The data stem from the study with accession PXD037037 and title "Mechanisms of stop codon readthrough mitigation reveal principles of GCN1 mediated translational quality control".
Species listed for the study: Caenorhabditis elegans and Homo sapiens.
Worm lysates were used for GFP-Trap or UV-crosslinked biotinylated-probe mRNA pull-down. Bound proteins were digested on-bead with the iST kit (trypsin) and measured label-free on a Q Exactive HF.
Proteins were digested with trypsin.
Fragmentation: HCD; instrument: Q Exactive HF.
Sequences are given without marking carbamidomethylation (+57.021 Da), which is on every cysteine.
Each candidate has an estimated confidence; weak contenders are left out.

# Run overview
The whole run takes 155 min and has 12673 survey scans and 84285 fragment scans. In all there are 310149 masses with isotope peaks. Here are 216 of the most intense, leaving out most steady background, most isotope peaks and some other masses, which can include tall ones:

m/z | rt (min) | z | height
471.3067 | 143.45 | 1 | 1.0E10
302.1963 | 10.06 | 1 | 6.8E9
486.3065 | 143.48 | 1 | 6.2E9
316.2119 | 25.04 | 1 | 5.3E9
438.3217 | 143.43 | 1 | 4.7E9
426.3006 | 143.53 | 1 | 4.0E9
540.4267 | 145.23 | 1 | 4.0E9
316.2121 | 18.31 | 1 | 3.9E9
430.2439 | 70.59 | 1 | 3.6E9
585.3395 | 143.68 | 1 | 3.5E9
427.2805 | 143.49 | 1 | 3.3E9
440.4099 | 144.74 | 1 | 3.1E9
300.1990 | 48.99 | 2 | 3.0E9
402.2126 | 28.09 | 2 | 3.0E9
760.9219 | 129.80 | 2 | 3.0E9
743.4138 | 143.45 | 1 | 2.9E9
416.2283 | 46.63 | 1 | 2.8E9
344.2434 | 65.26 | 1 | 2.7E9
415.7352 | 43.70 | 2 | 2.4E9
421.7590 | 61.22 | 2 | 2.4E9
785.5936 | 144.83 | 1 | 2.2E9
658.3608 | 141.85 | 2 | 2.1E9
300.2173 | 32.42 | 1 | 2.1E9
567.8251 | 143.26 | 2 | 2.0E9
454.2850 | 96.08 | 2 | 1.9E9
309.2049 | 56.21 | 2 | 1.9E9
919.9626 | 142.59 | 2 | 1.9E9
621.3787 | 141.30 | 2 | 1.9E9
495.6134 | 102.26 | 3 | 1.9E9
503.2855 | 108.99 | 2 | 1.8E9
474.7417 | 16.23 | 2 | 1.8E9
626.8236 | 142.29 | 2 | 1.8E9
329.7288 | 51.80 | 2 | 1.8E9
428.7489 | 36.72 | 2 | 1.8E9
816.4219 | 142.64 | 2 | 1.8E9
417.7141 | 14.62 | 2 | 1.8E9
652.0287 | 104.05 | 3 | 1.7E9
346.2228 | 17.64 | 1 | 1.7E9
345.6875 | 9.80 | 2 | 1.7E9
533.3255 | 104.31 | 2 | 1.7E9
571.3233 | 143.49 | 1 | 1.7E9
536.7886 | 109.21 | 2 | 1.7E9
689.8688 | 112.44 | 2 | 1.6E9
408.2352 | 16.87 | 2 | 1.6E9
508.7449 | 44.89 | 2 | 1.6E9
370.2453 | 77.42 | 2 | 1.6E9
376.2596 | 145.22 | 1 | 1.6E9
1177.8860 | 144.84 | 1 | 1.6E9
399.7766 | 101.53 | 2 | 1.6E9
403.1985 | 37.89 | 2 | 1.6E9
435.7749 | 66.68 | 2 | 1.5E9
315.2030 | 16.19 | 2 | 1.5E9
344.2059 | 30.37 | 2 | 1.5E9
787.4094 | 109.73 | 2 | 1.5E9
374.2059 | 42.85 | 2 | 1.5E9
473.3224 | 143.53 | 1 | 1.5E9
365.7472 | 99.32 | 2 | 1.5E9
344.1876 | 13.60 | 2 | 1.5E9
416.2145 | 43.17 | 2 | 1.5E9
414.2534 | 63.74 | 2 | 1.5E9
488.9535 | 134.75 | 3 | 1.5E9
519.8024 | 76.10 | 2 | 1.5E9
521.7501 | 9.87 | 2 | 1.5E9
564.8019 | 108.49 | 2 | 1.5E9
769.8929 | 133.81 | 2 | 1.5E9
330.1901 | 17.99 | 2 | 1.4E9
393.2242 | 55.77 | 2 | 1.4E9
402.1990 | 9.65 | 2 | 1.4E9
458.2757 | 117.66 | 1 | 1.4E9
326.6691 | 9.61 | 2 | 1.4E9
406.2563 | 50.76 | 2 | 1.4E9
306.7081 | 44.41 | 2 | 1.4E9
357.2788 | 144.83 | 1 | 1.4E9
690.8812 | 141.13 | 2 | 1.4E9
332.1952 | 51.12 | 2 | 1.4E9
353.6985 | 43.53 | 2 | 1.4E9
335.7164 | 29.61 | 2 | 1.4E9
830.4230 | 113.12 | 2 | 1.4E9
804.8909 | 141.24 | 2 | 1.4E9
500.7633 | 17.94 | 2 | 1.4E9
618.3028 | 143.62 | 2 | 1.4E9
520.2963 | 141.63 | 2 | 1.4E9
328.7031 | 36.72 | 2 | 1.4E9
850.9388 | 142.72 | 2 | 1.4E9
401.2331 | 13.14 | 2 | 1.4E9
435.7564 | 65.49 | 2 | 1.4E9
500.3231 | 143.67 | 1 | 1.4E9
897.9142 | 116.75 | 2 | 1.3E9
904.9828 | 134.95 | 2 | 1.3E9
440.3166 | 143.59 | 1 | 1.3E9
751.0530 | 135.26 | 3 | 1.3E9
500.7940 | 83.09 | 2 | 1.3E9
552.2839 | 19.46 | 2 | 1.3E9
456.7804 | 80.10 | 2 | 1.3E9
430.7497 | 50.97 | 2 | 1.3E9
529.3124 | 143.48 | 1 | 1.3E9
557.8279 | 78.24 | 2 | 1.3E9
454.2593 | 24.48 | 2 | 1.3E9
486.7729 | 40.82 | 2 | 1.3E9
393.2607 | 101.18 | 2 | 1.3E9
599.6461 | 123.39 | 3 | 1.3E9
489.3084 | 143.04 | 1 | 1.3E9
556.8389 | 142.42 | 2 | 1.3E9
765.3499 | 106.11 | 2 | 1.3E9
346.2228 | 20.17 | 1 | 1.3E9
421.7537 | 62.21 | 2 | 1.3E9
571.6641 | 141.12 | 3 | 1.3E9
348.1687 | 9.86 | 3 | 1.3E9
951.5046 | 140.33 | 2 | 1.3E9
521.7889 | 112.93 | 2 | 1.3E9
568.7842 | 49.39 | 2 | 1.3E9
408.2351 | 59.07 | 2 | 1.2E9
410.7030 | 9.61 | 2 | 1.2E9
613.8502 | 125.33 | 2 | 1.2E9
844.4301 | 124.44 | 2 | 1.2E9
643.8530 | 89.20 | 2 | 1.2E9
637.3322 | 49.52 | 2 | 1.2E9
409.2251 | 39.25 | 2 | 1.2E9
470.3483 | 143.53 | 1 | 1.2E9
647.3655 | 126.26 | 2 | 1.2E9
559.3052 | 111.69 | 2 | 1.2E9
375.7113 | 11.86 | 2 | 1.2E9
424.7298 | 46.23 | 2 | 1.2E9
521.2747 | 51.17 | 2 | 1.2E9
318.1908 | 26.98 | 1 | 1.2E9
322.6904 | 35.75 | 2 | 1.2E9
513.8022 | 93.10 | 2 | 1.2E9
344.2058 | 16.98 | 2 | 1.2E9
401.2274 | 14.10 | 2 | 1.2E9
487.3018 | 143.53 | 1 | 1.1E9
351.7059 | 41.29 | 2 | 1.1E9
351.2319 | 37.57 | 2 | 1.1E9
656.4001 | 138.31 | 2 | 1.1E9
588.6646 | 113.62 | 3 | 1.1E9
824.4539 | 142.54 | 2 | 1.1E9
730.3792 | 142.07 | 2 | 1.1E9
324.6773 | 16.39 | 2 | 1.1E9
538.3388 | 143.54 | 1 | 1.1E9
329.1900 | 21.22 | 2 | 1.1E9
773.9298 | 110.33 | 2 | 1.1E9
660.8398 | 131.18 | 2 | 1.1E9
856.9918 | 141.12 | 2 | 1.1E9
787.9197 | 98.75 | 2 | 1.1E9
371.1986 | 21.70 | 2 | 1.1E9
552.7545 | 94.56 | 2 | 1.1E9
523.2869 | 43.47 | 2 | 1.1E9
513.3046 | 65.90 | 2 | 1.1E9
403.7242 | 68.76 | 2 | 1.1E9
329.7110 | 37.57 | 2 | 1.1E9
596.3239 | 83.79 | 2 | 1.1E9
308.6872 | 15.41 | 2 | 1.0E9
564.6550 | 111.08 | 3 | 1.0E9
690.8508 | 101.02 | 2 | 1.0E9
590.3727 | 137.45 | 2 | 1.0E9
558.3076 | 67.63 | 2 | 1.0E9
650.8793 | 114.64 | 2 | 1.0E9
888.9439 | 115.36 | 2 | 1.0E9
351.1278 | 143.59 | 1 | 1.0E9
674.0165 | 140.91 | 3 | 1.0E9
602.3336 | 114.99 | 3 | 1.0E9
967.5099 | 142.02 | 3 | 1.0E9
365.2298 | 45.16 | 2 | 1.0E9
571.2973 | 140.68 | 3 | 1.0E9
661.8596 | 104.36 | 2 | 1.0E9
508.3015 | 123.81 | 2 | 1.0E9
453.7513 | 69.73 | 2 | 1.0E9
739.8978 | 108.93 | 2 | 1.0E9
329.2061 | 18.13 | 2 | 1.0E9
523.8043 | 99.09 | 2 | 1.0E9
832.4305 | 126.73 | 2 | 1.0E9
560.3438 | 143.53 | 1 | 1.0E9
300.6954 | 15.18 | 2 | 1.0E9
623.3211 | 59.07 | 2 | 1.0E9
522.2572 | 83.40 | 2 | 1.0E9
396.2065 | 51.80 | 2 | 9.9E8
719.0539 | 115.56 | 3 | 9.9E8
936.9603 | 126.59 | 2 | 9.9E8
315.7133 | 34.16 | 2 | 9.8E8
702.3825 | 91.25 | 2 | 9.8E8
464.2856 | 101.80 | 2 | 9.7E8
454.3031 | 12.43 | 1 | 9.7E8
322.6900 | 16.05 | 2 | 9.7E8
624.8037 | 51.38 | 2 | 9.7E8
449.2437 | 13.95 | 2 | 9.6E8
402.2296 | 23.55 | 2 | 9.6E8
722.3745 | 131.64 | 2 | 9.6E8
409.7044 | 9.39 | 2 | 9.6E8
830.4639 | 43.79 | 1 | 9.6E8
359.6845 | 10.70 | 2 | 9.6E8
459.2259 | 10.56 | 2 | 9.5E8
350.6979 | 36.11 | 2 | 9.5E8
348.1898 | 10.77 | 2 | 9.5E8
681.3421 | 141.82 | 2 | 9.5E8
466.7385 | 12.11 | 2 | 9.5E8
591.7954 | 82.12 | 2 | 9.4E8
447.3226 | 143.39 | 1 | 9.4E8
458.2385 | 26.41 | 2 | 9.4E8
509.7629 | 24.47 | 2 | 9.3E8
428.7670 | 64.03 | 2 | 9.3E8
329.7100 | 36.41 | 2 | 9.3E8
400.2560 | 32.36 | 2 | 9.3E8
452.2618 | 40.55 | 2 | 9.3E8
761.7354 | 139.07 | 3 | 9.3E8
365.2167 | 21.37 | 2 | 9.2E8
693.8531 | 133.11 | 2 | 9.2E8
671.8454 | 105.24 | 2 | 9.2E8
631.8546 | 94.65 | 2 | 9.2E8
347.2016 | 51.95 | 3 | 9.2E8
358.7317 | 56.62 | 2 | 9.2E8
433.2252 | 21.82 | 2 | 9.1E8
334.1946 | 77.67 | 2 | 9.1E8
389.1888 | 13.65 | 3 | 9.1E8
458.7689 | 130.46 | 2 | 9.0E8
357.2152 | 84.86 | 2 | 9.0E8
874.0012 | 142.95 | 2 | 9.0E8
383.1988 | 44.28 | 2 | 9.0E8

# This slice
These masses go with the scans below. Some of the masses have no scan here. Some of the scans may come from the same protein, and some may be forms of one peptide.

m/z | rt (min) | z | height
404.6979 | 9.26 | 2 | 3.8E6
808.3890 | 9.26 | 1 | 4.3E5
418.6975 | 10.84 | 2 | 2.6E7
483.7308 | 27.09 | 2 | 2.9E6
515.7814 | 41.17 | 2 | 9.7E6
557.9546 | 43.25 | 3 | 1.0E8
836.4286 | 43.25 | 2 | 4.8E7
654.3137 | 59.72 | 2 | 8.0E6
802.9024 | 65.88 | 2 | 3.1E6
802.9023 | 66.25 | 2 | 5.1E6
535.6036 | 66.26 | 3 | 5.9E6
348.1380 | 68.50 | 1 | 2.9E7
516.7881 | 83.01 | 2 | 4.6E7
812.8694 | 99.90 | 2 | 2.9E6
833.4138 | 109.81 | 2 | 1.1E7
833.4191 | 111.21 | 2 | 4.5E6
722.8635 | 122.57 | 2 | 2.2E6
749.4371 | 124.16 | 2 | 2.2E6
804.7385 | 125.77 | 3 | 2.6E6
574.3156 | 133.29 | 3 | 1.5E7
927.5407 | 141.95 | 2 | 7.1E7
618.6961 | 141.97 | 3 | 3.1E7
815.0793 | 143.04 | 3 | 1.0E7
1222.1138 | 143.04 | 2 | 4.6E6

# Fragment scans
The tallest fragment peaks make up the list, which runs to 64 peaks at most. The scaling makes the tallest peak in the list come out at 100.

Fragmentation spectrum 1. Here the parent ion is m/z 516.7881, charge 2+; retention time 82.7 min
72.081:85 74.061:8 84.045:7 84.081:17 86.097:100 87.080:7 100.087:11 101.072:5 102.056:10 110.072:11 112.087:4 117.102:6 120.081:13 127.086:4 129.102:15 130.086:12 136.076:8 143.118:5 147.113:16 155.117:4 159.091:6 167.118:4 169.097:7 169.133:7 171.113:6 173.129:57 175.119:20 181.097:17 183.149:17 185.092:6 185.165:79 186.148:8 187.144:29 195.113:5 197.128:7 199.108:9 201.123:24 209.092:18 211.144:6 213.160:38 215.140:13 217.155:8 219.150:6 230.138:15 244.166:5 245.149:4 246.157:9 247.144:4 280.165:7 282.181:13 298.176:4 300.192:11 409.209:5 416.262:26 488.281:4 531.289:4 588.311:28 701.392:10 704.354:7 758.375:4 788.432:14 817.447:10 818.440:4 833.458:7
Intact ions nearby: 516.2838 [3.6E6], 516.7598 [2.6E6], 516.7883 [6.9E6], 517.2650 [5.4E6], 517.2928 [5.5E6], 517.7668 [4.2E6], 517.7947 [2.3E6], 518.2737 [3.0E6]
Labelled peaks:
imm(L/I): 86.097
a2: 187.144
y1: 175.119
b2: 215.140
imm(E): 102.056
y7: 817.447
a1: 74.061
y6: 704.354
imm(E-H2O): 84.045
b2-H2O: 197.128
imm(R-NH3): 112.087
y4: 488.281
Matches:
1. TLLTDEALR selected as M+1 [doubtful]
Protein: Zasp-like motif domain-containing protein (pqn-22, H2KZA3), if the peptide is right

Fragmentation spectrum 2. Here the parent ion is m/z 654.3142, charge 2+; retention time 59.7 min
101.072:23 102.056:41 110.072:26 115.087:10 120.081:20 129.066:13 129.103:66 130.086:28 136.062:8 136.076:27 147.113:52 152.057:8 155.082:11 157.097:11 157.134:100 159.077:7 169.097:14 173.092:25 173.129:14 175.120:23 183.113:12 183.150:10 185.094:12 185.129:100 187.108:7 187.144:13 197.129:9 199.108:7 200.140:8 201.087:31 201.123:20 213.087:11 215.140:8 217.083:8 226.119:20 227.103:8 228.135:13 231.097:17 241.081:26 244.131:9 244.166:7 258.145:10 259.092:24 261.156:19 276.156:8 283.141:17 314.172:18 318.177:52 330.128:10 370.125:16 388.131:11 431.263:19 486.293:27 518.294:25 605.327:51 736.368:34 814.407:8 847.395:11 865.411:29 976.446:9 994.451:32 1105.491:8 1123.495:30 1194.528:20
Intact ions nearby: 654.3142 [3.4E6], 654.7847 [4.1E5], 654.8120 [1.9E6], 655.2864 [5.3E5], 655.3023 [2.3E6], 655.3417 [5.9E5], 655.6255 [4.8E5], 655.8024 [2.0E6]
Labelled peaks:
a2: 157.134
b2: 185.129
y1-H2O: 129.103
y3: 318.177
y1: 147.113
y6: 605.327
imm(E): 102.056
y7: 736.368
y9: 994.451
internal AE: 201.087
y10: 1123.495
y8: 865.411
y1-NH3: 130.086
internal EE-H2O: 241.081
y5: 518.294
internal AE-CO: 173.092
internal EE: 259.092
y11: 1194.528
internal SL: 201.123
y2: 261.156
y4: 431.263
b3: 314.172
internal EE-CO: 231.097
internal SL-CO: 173.129
internal SL-H2O: 183.113
y8-H2O: 847.395
internal SLG: 258.145
internal AEE: 330.128
y9-H2O: 976.446
y2-NH3: 244.131
y10-H2O: 1105.491
Matches:
1. LAEEEMSSLGNK [confident]
Protein: Coiled-coil domain-containing protein (CELE_Y73E7A.1, Q9GUM1)

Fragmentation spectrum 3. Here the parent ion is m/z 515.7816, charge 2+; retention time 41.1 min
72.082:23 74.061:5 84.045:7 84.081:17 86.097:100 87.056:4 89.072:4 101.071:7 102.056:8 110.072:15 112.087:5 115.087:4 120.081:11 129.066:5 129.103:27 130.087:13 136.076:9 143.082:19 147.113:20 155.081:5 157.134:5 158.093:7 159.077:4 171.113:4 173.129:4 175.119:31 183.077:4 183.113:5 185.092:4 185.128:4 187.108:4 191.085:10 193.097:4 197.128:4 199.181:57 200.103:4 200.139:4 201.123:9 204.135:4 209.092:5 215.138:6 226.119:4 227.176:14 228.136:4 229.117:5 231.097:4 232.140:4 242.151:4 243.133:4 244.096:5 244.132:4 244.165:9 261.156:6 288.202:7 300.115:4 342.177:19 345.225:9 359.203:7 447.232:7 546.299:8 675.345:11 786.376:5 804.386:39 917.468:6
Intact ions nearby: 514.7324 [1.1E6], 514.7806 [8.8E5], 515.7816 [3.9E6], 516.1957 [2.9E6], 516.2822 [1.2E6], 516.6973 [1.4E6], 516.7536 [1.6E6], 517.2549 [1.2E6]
Labelled peaks:
imm(L/I): 86.097
a2: 199.181
y7: 804.386
y1: 175.119
imm(V): 72.082
b2: 227.176
y6: 675.345
internal EV-CO: 201.123
y5: 546.299
imm(E): 102.056
imm(E-H2O): 84.045
y1-NH3: 158.093
y4: 447.232
internal IE-CO: 215.138
y8: 917.468
imm(R-NH3): 112.087
internal EV: 229.117
imm(T): 74.061
y7-H2O: 786.376
imm(N): 87.056
internal IE: 243.133
y2: 232.140
internal TG: 159.077
Matches:
1. IIEEVNTGR [confident]
Protein: Arginase (argn-1, A0A1X7RC97)

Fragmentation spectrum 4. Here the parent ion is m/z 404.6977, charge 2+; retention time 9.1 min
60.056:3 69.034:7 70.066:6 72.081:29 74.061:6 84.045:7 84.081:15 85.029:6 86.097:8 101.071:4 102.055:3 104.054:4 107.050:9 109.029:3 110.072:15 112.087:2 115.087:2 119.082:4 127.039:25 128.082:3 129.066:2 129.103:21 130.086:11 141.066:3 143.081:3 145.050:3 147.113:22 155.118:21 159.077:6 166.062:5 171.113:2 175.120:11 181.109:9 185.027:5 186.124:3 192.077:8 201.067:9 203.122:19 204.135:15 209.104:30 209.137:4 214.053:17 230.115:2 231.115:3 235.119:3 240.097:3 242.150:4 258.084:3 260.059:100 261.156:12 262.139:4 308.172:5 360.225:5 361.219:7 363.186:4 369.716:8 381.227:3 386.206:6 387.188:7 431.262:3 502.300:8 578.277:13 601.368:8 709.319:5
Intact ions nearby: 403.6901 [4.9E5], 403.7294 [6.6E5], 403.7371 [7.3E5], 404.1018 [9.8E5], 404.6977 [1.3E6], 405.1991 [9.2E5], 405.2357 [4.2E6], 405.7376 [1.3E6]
Labelled peaks:
imm(V): 72.081
y1: 147.113
y1-H2O: 129.103
a2: 203.122
imm(K-NH3): 84.081
y6: 578.277
y1-NH3: 130.086
imm(T): 74.061
y7: 709.319
imm(M): 104.054
y2: 262.139
y3: 363.186
b2: 231.115
Matches:
1. VMGGTTDK [confident]
Protein: Saccharopine dehydrogenase (aass-1, U4PFH6)
Probable second peptide in the scan: AHVAAVGGK (2+, m/z 405.24): y2 204.135, b2 209.104, y3 261.156, b3 308.172, y4 360.225, y5 431.262, y6 502.300, y7 601.368

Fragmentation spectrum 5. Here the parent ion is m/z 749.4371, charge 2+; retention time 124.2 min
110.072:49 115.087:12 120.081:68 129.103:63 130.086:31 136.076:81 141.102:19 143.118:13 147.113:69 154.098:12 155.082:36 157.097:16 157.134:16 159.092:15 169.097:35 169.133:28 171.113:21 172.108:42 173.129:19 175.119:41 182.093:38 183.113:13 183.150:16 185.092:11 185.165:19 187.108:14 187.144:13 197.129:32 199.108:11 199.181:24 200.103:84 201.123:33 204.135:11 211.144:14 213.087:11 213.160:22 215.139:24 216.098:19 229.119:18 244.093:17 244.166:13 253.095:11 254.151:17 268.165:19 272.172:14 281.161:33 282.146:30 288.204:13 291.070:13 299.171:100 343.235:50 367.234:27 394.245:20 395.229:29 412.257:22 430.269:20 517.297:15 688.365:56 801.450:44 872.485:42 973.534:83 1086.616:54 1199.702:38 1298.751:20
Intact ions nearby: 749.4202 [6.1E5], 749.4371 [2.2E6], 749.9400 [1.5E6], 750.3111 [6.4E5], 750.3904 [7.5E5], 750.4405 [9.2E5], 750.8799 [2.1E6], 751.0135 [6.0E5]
Labelled peaks:
b3: 299.171
b2: 200.103
y10: 973.534
y1: 147.113
y1-H2O: 129.103
y7: 688.365
y11: 1086.616
y3: 343.235
y8: 801.450
a2: 172.108
y9: 872.485
b2-H2O: 182.093
y12: 1199.702
b3-H2O: 281.161
internal PV: 197.129
y1-NH3: 130.086
b3-NH3: 282.146
b4-NH3: 395.229
internal PV-CO: 169.133
internal LT: 215.139
b4: 412.257
internal VL: 213.160
internal AV: 171.113
b4-H2O: 394.245
y4: 430.269
internal VL-CO: 185.165
internal SP-CO: 157.097
y5: 517.297
internal AV-CO: 143.118
internal LT-CO: 187.144
internal SP: 185.092
Matches:
1. QAVLLTALGNSSPVK [confident]
Protein: Peptidase M16 N-terminal domain-containing protein (ucr-2.2, Q22370)

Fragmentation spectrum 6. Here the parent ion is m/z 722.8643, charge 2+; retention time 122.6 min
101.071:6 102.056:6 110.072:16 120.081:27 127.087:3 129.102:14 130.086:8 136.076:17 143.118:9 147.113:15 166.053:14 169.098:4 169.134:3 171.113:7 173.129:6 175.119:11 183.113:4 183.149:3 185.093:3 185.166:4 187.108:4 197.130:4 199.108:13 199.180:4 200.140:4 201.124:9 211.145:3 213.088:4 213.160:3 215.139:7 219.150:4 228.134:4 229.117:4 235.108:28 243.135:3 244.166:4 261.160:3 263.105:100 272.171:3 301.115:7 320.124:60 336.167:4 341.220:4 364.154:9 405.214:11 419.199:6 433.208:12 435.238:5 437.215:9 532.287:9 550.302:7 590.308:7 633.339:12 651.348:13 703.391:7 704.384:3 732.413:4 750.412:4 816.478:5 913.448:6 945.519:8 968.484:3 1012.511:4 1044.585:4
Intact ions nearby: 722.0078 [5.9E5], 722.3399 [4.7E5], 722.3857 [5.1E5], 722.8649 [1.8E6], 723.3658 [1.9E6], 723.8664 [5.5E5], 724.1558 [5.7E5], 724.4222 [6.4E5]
Labelled peaks:
b2: 263.105
b3: 320.124
a2: 235.108
imm(F): 120.081
imm(H): 110.072
y1: 166.053
y2-CH4SO: 199.108
y6-CH4SO: 651.348
b4: 433.208
a4: 405.214
internal GI-CO: 143.118
b10-H2O++: 532.287
internal PTHT: 437.215
y3: 364.154
internal TI: 215.139
internal GI: 171.113
internal PTHTI: 550.302
y8: 913.448
y1-CH4SO: 102.056
internal VPTH: 435.238
y9: 1012.511
internal IV-CO: 185.166
internal VP: 197.130
internal PTH: 336.167
internal VP-CO: 169.134
internal IV: 213.160
b9: 968.484
Matches:
1. DFGIVPTHTITPM[+15.9949] [confident]
Protein: Saccharopine dehydrogenase (aass-1, U4PFH6)

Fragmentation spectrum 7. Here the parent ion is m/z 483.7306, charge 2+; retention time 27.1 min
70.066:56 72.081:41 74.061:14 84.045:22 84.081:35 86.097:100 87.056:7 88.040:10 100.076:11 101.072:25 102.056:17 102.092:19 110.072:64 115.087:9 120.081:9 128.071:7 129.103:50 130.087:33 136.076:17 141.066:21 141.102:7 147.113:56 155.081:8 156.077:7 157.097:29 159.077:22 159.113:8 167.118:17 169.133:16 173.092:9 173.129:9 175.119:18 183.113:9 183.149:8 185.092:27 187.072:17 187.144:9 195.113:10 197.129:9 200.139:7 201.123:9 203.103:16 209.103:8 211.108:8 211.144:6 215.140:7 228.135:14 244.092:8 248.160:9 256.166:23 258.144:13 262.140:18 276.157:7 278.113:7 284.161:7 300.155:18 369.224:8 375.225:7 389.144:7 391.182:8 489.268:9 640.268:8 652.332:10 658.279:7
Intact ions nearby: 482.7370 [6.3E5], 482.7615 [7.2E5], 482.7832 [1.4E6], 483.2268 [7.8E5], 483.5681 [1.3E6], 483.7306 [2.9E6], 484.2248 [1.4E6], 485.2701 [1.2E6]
Labelled peaks:
imm(L/I): 86.097
y1: 147.113
y1-H2O: 129.103
imm(K-NH3): 84.081
y1-NH3: 130.087
imm(Q): 101.072
a2: 159.077
imm(Q-NH3): 84.045
y2: 262.140
b2: 187.072
imm(Y): 136.076
y5: 652.332
imm(D): 88.040
y4: 489.268
y3: 375.225
imm(N): 87.056
Matches:
1. ADQYNLDK [confident]
Protein: Protein FAM76A (CELE_K04F10.7, O44772)

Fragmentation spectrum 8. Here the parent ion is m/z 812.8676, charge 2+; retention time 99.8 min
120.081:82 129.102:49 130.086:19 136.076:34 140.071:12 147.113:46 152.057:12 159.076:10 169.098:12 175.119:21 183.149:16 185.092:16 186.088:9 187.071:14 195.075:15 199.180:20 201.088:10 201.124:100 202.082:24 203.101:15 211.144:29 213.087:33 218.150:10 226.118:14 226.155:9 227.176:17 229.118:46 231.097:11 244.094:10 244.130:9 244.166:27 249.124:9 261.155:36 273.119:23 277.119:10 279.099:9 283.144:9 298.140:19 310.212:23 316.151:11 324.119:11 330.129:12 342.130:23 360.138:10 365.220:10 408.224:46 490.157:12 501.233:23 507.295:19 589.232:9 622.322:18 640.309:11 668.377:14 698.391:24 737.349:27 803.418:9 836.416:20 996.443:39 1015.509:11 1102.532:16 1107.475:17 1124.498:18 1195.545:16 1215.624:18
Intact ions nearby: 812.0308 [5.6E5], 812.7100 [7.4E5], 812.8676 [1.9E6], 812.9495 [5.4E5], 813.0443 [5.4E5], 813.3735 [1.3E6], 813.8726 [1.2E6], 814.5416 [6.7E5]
Labelled peaks:
a2: 201.124
imm(F): 120.081
y1-H2O: 129.102
b2: 229.118
y1: 147.113
y3: 408.224
y8: 996.443
y2: 261.155
y6: 737.349
internal SN: 202.082
b5: 501.233
internal SNA: 273.119
y7: 836.416
y1-NH3: 130.086
y4: 507.295
b3-H2O: 298.140
y5: 622.322
y9: 1124.498
y9-NH3: 1107.475
y10: 1195.545
internal CVDD: 490.157
internal VDD: 330.129
b3: 316.151
internal NA: 186.088
y2-NH3: 244.130
Matches:
1. DLSNAQCVDDVFNK [confident]
Protein: Zasp-like motif domain-containing protein (pqn-22, H2KZA3)

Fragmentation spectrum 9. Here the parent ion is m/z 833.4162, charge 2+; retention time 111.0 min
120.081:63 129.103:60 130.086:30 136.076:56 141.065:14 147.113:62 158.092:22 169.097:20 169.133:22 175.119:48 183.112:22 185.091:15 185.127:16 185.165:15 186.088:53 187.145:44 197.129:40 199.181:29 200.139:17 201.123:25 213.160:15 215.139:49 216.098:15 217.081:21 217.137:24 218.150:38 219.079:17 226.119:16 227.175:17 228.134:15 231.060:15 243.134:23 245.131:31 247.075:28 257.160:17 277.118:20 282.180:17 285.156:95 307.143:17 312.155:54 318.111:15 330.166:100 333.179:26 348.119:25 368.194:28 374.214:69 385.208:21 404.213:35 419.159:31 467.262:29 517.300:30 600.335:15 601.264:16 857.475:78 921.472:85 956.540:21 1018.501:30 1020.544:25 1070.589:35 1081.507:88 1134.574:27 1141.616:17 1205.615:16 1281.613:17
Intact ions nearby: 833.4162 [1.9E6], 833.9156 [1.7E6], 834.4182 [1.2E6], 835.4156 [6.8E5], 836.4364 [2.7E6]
Labelled peaks:
b3: 330.166
internal ANV: 285.156
y9: 921.472
y9-CH4SO: 857.475
internal LM[+15.9949]I: 374.214
y1: 147.113
y1-H2O: 129.103
b3-H2O: 312.155
b2: 215.139
a2: 187.145
b2-H2O: 197.129
y2: 218.150
y4: 404.213
y11-CH4SO: 1070.589
internal TDMA: 419.159
y5: 517.300
y1-NH3: 130.086
y11: 1134.574
y3: 333.179
y10: 1020.544
y2-NH3: 201.123
y10-CH4SO: 956.540
y12-CH4SO: 1141.616
y2-H2O: 200.139
y12: 1205.615
internal DMA: 318.111
y6-CH4SO: 600.335
Matches:
1. ITDMANVGSLM[+15.9949]IADAK [confident]
Protein: Late endosomal/lysosomal adaptor and MAPK and MTOR activator 5 (lmtr-5, O17268)

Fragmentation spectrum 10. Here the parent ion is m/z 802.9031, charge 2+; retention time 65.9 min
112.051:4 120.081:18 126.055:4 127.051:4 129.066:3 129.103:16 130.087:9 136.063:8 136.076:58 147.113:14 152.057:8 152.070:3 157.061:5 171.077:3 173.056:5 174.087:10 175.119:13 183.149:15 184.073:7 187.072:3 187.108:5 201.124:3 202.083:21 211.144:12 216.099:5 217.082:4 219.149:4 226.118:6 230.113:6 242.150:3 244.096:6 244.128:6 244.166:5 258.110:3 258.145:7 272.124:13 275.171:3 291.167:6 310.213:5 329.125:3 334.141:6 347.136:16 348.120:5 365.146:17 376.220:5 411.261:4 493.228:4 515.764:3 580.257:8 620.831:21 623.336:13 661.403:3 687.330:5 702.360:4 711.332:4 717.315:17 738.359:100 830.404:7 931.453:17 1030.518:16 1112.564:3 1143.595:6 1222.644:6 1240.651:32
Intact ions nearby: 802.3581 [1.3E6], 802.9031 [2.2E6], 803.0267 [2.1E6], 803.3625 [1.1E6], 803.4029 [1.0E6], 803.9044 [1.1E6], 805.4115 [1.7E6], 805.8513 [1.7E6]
Labelled peaks:
imm(Y): 136.076
y12: 1240.651
b2: 202.083
y12++: 620.831
y7: 717.315
y9: 931.453
b3: 365.146
y10: 1030.518
b3-H2O: 347.136
y1-H2O: 129.103
internal PI-CO: 183.149
y1: 147.113
internal PI: 211.144
a2: 174.087
y1-NH3: 130.087
y6: 580.257
y8: 830.404
b2-H2O: 184.073
y3: 291.167
y12-H2O: 1222.644
y11: 1143.595
internal PIV: 310.213
b3-NH3: 348.120
internal DG: 173.056
y13++: 702.360
internal PIVT: 411.261
y5: 493.228
b10: 1112.564
internal VT: 201.124
internal PIVTLH: 661.403
y10++: 515.764
Matches:
1. NSYPIVTLHSSDGSK [confident]
Protein: Late endosomal/lysosomal adaptor and MAPK and MTOR activator 5 (lmtr-5, O17268)

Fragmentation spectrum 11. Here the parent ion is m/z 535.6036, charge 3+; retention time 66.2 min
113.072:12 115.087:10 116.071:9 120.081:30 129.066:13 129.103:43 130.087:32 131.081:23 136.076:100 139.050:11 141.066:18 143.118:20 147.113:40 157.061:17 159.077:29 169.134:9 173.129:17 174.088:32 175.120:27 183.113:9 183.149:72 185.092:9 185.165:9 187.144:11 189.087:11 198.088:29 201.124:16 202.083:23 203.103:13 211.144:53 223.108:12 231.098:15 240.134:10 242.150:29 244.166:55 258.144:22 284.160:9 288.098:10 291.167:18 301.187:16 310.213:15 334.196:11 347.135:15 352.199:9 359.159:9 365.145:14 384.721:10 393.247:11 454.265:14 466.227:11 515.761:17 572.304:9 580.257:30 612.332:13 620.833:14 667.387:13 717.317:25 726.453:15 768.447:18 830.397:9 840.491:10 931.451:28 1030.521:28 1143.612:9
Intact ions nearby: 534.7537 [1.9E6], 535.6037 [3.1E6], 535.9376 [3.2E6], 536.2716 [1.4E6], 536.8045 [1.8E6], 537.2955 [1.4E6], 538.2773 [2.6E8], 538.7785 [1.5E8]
Same neutral mass as scan 10, at another charge and at about the same time. The peaks in common include scan 10's y6, y7, y8, y9, y10, y10++, y11 and y12++.
Labelled peaks:
imm(Y): 136.076
y1-H2O: 129.103
y1: 147.113
y1-NH3: 130.087
a2: 174.088
y6: 580.257
y10: 1030.521
y9: 931.451
y7: 717.317
b2: 202.083
y3: 291.167
y10++: 515.761
internal PIV: 310.213
b3-H2O: 347.135
b3: 365.145
y12++: 620.833
y9++: 466.227
internal TLH: 352.199
y8: 830.397
y11++: 572.304
y7++: 359.159
y11: 1143.612
Matches:
1. NSYPIVTLHSSDGSK [confident]
Protein: Late endosomal/lysosomal adaptor and MAPK and MTOR activator 5 (lmtr-5, O17268)

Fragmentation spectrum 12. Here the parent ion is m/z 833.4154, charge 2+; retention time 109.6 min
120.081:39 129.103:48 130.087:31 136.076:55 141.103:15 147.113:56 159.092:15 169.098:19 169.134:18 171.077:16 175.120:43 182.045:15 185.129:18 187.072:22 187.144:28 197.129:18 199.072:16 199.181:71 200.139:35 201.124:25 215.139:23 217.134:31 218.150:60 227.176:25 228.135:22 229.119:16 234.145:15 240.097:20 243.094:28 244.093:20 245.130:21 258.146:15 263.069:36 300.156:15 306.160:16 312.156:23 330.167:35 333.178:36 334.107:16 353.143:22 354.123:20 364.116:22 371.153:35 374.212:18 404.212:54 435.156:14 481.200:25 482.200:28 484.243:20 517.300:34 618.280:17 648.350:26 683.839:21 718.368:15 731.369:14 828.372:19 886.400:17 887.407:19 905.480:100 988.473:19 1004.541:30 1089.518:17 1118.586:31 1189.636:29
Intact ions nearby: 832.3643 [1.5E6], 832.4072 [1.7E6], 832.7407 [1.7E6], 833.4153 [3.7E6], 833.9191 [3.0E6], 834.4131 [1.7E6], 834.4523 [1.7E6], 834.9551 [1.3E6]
Same precursor as scan 9. A modification may sit on another residue here, which would move the fragments between the two sites. The peaks in common include that scan's b2, b3, y1, y2, y3, y4 and y5.
Labelled peaks:
y9: 905.480
y2: 218.150
y1: 147.113
y4: 404.212
y1-H2O: 129.103
y3: 333.178
b3: 330.167
y2-H2O: 200.139
y5: 517.300
y1-NH3: 130.087
y11: 1118.586
y10: 1004.541
y12: 1189.636
a2: 187.144
y6: 648.350
y2-NH3: 201.124
b3-H2O: 312.156
b2: 215.139
internal TDM[+15.9949]: 364.116
b5-CH4SO: 484.243
b9-H2O: 887.407
b2-H2O: 197.129
internal DM[+15.9949]A: 334.107
internal GSL: 258.146
internal IAD: 300.156
internal TDM[+15.9949]A: 435.156
Matches:
1. ITDM[+15.9949]ANVGSLMIADAK [confident]
Protein: Late endosomal/lysosomal adaptor and MAPK and MTOR activator 5 (lmtr-5, O17268)

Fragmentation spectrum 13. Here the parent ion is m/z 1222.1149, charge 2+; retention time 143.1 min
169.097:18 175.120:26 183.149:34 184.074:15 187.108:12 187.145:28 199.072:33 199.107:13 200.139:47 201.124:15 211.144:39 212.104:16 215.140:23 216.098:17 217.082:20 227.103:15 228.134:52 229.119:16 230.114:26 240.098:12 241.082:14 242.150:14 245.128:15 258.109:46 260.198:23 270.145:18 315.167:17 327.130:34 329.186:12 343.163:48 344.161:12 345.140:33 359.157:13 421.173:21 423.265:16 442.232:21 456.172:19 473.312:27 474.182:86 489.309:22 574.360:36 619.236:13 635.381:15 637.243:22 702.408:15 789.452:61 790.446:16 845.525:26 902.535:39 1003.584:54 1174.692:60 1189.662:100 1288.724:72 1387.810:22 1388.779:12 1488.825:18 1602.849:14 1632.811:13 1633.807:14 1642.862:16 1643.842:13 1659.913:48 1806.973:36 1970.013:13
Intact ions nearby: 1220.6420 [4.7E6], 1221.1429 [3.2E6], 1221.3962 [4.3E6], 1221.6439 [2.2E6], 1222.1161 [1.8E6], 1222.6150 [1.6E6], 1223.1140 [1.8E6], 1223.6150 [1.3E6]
Labelled peaks:
y11: 1189.662
b4: 474.182
y12: 1288.724
y8: 789.452
y10: 1003.584
y16: 1659.913
internal QE: 258.109
y9: 902.535
y17: 1806.973
y6: 574.360
b3-H2O: 327.130
b3: 345.140
b2-H2O: 199.072
internal TL-CO: 187.145
y5: 473.312
internal TQ: 230.114
y2: 260.198
internal TL: 215.140
b5: 637.243
y13: 1387.810
internal QEY: 421.173
b2: 217.082
b4-H2O: 456.172
y14: 1488.825
internal NT: 216.098
internal NTV: 315.167
internal TQ-H2O: 212.104
y16-NH3: 1642.862
internal TV: 201.124
y7: 702.408
internal TQE: 359.157
b5-H2O: 619.236
y18: 1970.013
internal QE-H2O: 240.098
Matches:
1. DTQEYFGNTVVWTLSQTGGVLK [confident]
Protein: Peptidase M16 N-terminal domain-containing protein (ucr-2.2, Q22370)

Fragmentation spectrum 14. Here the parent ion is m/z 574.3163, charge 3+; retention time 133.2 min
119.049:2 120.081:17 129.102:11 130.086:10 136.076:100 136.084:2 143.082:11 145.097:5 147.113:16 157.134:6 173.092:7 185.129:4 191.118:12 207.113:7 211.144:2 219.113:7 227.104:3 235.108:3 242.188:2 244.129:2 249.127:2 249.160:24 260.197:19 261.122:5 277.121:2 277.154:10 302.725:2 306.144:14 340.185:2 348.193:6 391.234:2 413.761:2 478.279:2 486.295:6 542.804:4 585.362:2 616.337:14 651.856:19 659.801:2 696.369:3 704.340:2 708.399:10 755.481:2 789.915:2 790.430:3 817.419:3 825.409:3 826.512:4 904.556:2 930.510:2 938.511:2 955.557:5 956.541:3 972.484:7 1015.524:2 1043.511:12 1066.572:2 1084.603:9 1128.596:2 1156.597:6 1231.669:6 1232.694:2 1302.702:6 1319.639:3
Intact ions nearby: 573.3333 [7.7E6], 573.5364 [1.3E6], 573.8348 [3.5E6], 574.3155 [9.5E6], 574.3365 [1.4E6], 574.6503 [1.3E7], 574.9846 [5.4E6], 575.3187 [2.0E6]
Labelled peaks:
imm(Y): 136.076
internal YL-CO: 249.160
y11++: 651.856
y2: 260.197
imm(F): 120.081
y1: 147.113
b3: 306.144
y10++: 616.337
internal AF-CO: 191.118
b2: 143.082
y1-H2O: 129.102
y1-NH3: 130.086
y12++: 708.399
internal YL: 277.154
y9: 1084.603
internal AF: 219.113
internal AY-CO: 207.113
internal AYL: 348.193
y11: 1302.702
internal LA-CO: 157.134
y10: 1231.669
y4: 486.295
y8: 955.557
y7: 826.512
internal LA: 185.129
y9++: 542.804
internal PE: 227.104
internal AY: 235.108
y7++: 413.761
y2-H2O: 242.188
internal LP: 211.144
y6: 755.481
y8++: 478.279
internal LPE: 340.185
Matches:
1. AAYLAFEEARLPELK [confident]
Protein: Coiled-coil domain-containing protein (CELE_Y73E7A.1, Q9GUM1)

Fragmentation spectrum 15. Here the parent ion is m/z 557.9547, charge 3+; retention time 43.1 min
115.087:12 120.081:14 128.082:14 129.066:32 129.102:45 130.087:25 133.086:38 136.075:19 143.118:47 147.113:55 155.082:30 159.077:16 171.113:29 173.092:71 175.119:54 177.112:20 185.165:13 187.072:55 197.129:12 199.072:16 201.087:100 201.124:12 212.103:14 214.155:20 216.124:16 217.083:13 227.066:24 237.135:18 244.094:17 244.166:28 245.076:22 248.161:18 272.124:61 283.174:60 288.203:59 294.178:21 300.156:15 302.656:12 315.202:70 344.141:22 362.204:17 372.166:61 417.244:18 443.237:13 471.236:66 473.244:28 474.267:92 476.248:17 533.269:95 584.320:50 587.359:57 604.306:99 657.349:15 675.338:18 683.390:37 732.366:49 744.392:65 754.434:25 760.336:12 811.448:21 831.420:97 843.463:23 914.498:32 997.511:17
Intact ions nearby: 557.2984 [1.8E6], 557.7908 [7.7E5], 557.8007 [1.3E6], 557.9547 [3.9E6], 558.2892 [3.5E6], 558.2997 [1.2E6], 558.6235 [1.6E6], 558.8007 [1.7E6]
Labelled peaks:
y6: 604.306
y5: 533.269
y3-NH3++: 173.092
b4: 471.236
b3: 372.166
y1: 147.113
b5: 584.320
y8: 732.366
y1-H2O: 129.102
b6: 683.390
y1-NH3: 130.087
b8: 811.448
imm(Y): 136.075
y7: 675.338
y2: 248.161
y4: 476.248
internal GEG: 244.094
y3: 362.204
b10: 997.511
a4: 443.237
y6++: 302.656
Matches:
1. YAHVIVAGEGAAGNNTK [confident]
Protein: Peptidase M16 N-terminal domain-containing protein (ucr-2.2, Q22370)

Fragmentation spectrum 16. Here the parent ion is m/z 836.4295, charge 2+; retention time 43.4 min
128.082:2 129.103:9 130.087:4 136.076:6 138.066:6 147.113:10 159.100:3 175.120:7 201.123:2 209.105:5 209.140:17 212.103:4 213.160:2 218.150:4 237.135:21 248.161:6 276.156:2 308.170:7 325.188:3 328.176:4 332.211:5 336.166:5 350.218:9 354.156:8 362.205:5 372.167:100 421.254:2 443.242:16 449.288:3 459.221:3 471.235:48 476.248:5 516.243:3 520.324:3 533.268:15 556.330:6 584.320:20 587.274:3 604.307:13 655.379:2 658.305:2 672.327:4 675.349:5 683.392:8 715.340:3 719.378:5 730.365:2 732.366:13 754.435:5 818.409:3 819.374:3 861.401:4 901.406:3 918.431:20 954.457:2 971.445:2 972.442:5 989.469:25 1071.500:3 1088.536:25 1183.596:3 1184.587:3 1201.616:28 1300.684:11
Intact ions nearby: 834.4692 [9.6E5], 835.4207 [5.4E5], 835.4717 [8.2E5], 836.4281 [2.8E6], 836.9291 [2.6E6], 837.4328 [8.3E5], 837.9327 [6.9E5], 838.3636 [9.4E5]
The same neutral mass as scan 15, in a different charge state and at about the same time. Shared peaks include that scan's y1, y2, y3, y4, y5, y6, y7 and y8.
Labelled peaks:
b3: 372.167
b4: 471.235
y13: 1201.616
y12: 1088.536
y11: 989.469
internal HV: 237.135
y10: 918.431
b5: 584.320
internal HV-CO: 209.140
a4: 443.242
y5: 533.268
y8: 732.366
y6: 604.307
y14: 1300.684
y1: 147.113
y1-H2O: 129.103
internal HVI: 350.218
b6: 683.392
b3-H2O: 354.156
internal AHV: 308.170
y2: 248.161
imm(Y): 136.076
internal AH: 209.105
y3: 362.205
y4: 476.248
b7: 754.435
y11-NH3: 972.442
y7: 675.349
y15++: 719.378
y1-NH3: 130.087
y9: 861.401
y5-NH3: 516.243
y13-NH3: 1184.587
y13-H2O: 1183.596
y4-NH3: 459.221
internal HVIV: 449.288
y10-NH3: 901.406
y6-NH3: 587.274
y8-NH3: 715.340
y12-NH3: 1071.500
y11-H2O: 971.445
internal AHVI: 421.254
internal VI: 213.160
Matches:
1. YAHVIVAGEGAAGNNTK [confident]
Protein: Peptidase M16 N-terminal domain-containing protein (ucr-2.2, Q22370)

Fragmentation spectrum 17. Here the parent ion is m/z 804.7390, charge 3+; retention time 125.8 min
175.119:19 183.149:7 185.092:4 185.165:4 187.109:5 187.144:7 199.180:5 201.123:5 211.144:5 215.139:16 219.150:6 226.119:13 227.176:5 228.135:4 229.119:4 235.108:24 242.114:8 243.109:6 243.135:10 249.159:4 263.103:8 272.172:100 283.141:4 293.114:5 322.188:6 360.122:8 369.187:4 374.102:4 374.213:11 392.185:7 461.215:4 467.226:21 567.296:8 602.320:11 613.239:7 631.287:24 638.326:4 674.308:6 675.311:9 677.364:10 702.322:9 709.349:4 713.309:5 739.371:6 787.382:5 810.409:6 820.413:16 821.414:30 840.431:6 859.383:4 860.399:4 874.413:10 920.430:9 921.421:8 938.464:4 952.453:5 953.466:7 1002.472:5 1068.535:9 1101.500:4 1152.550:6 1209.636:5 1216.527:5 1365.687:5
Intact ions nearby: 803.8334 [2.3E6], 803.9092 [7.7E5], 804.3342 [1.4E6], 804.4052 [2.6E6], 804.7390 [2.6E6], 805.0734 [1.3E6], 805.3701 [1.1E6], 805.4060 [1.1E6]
Labelled peaks:
y2: 272.172
y5: 631.287
internal PGSPQ: 467.226
y1: 175.119
a2: 215.139
internal PIYLD: 602.320
y8: 874.413
b2: 243.135
y6: 702.322
internal PGS: 242.114
internal PM[+15.9949]D: 360.122
internal YLD: 392.185
y8-CH4SO: 810.409
y7-CH4SO: 739.371
y9: 1002.472
y6-CH4SO: 638.326
y3-H2O: 369.187
b7: 709.349
Matches:
1. IEPGSPQPIYLDVQATAPM[+15.9949]DPR selected as M+1 [leaning]
2. IEPGSPQPIYLDVQATAP[+15.9949]MDPR selected as M+1 [doubtful]
These differ only in where the modification sits.
Protein: cysteine desulfurase (nfs-1, O61741)

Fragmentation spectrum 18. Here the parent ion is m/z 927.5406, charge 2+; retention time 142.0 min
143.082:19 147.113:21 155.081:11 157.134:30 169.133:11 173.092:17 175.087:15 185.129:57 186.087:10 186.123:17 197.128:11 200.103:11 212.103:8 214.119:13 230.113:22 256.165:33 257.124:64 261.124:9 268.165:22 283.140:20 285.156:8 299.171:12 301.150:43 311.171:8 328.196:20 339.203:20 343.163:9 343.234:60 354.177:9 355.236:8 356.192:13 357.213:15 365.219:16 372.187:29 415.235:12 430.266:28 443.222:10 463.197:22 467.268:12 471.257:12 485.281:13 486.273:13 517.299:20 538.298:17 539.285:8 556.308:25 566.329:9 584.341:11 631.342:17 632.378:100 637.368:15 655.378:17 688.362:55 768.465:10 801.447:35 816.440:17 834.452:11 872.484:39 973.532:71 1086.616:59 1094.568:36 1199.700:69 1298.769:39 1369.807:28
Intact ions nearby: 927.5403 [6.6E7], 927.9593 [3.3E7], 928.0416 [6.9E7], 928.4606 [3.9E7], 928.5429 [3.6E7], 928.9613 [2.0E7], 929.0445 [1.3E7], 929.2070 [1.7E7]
Compared with scan 5, this peptide measures about 356.21 Da heavier. Shared peaks include scan 5's y4, y5, y7, y8, y9, y10, y11 and y12. Moved by the same mass: that scan's b2 to 556.308 (b6 here), b3 to 655.378 (b7 here), b4 to 768.465 (b8 here).
Labelled peaks:
y10: 973.532
y12: 1199.700
y3: 343.234
y11: 1086.616
b2: 185.129
y7: 688.362
internal ATQ: 301.150
y13: 1298.769
y9: 872.484
y8: 801.447
b3: 256.165
a2: 157.134
internal ATQA: 372.187
y14: 1369.807
y4: 430.266
b6: 556.308
internal TQ: 230.113
y1: 147.113
internal ATQ-H2O: 283.140
b4-H2O: 339.203
y5: 517.299
b6-H2O: 538.298
b7: 655.378
internal AT: 173.092
y6: 631.342
b7-H2O: 637.368
b4: 357.213
internal ALGN: 356.192
internal QAV: 299.171
internal PV: 197.128
internal AT-H2O: 155.081
internal QA: 200.103
internal PV-CO: 169.133
b8: 768.465
internal TQ-H2O: 212.103
internal LGN: 285.156
b6-NH3: 539.285
Matches:
1. ALATQAVLLTALGNSSPVK [confident]
Protein: Peptidase M16 N-terminal domain-containing protein (ucr-2.2, Q22370)

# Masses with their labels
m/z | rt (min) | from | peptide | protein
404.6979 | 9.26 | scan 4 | VMGGTTDK | aass-1
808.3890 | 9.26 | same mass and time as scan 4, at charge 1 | VMGGTTDK | aass-1
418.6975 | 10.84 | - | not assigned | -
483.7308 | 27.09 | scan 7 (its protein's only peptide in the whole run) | ADQYNLDK | Protein FAM76A (O44772) (rests on one peptide)
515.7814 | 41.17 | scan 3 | IIEEVNTGR | argn-1
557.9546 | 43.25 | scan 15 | YAHVIVAGEGAAGNNTK | ucr-2.2
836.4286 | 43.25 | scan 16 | YAHVIVAGEGAAGNNTK | ucr-2.2
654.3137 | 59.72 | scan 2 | LAEEEMSSLGNK | Coiled-coil domain-containing protein (Q9GUM1)
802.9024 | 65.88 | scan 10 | NSYPIVTLHSSDGSK | lmtr-5
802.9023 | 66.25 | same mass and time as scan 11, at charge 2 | NSYPIVTLHSSDGSK | lmtr-5
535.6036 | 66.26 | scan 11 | NSYPIVTLHSSDGSK | lmtr-5
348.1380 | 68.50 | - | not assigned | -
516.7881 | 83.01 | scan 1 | TLLTDEALR selected as M+1 (only a guess) | pqn-22, if the peptide is right
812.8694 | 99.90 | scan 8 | DLSNAQCVDDVFNK | pqn-22
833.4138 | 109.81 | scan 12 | ITDM[+15.9949]ANVGSLMIADAK | lmtr-5
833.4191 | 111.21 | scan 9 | ITDMANVGSLM[+15.9949]IADAK | lmtr-5
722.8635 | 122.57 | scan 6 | DFGIVPTHTITPM[+15.9949] | aass-1
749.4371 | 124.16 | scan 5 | QAVLLTALGNSSPVK | ucr-2.2
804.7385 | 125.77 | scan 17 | IEPGSPQPIYLDVQATAPM[+15.9949]DPR selected as M+1 (site uncertain) | nfs-1
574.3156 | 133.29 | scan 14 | AAYLAFEEARLPELK | Coiled-coil domain-containing protein (Q9GUM1)
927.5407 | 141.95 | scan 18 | ALATQAVLLTALGNSSPVK | ucr-2.2
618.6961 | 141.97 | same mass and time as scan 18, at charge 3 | ALATQAVLLTALGNSSPVK | ucr-2.2
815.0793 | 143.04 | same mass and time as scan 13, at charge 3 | DTQEYFGNTVVWTLSQTGGVLK | ucr-2.2
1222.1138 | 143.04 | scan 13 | DTQEYFGNTVVWTLSQTGGVLK | ucr-2.2

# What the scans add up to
- Scans 2 and 14: 2 peptides of Coiled-coil domain-containing protein (CELE_Y73E7A.1, Q9GUM1). These scans cover residues 73-84 and 173-187 of its 223 residues.
- Scans 4 and 6: 2 peptides of Saccharopine dehydrogenase (aass-1, U4PFH6). These scans cover residues 502-509 and 940-952 of its 952 residues.
- Scans 5, 13, 15, 16 and 18: 4 peptides of Peptidase M16 N-terminal domain-containing protein (ucr-2.2, Q22370). These scans cover residues 74-95 and 249-284 of its 422 residues.
- Scans 9, 10, 11 and 12: 2 peptides of Late endosomal/lysosomal adaptor and MAPK and MTOR activator 5 (lmtr-5, O17268). These scans cover residues 37-52 and 64-78 of its 95 residues.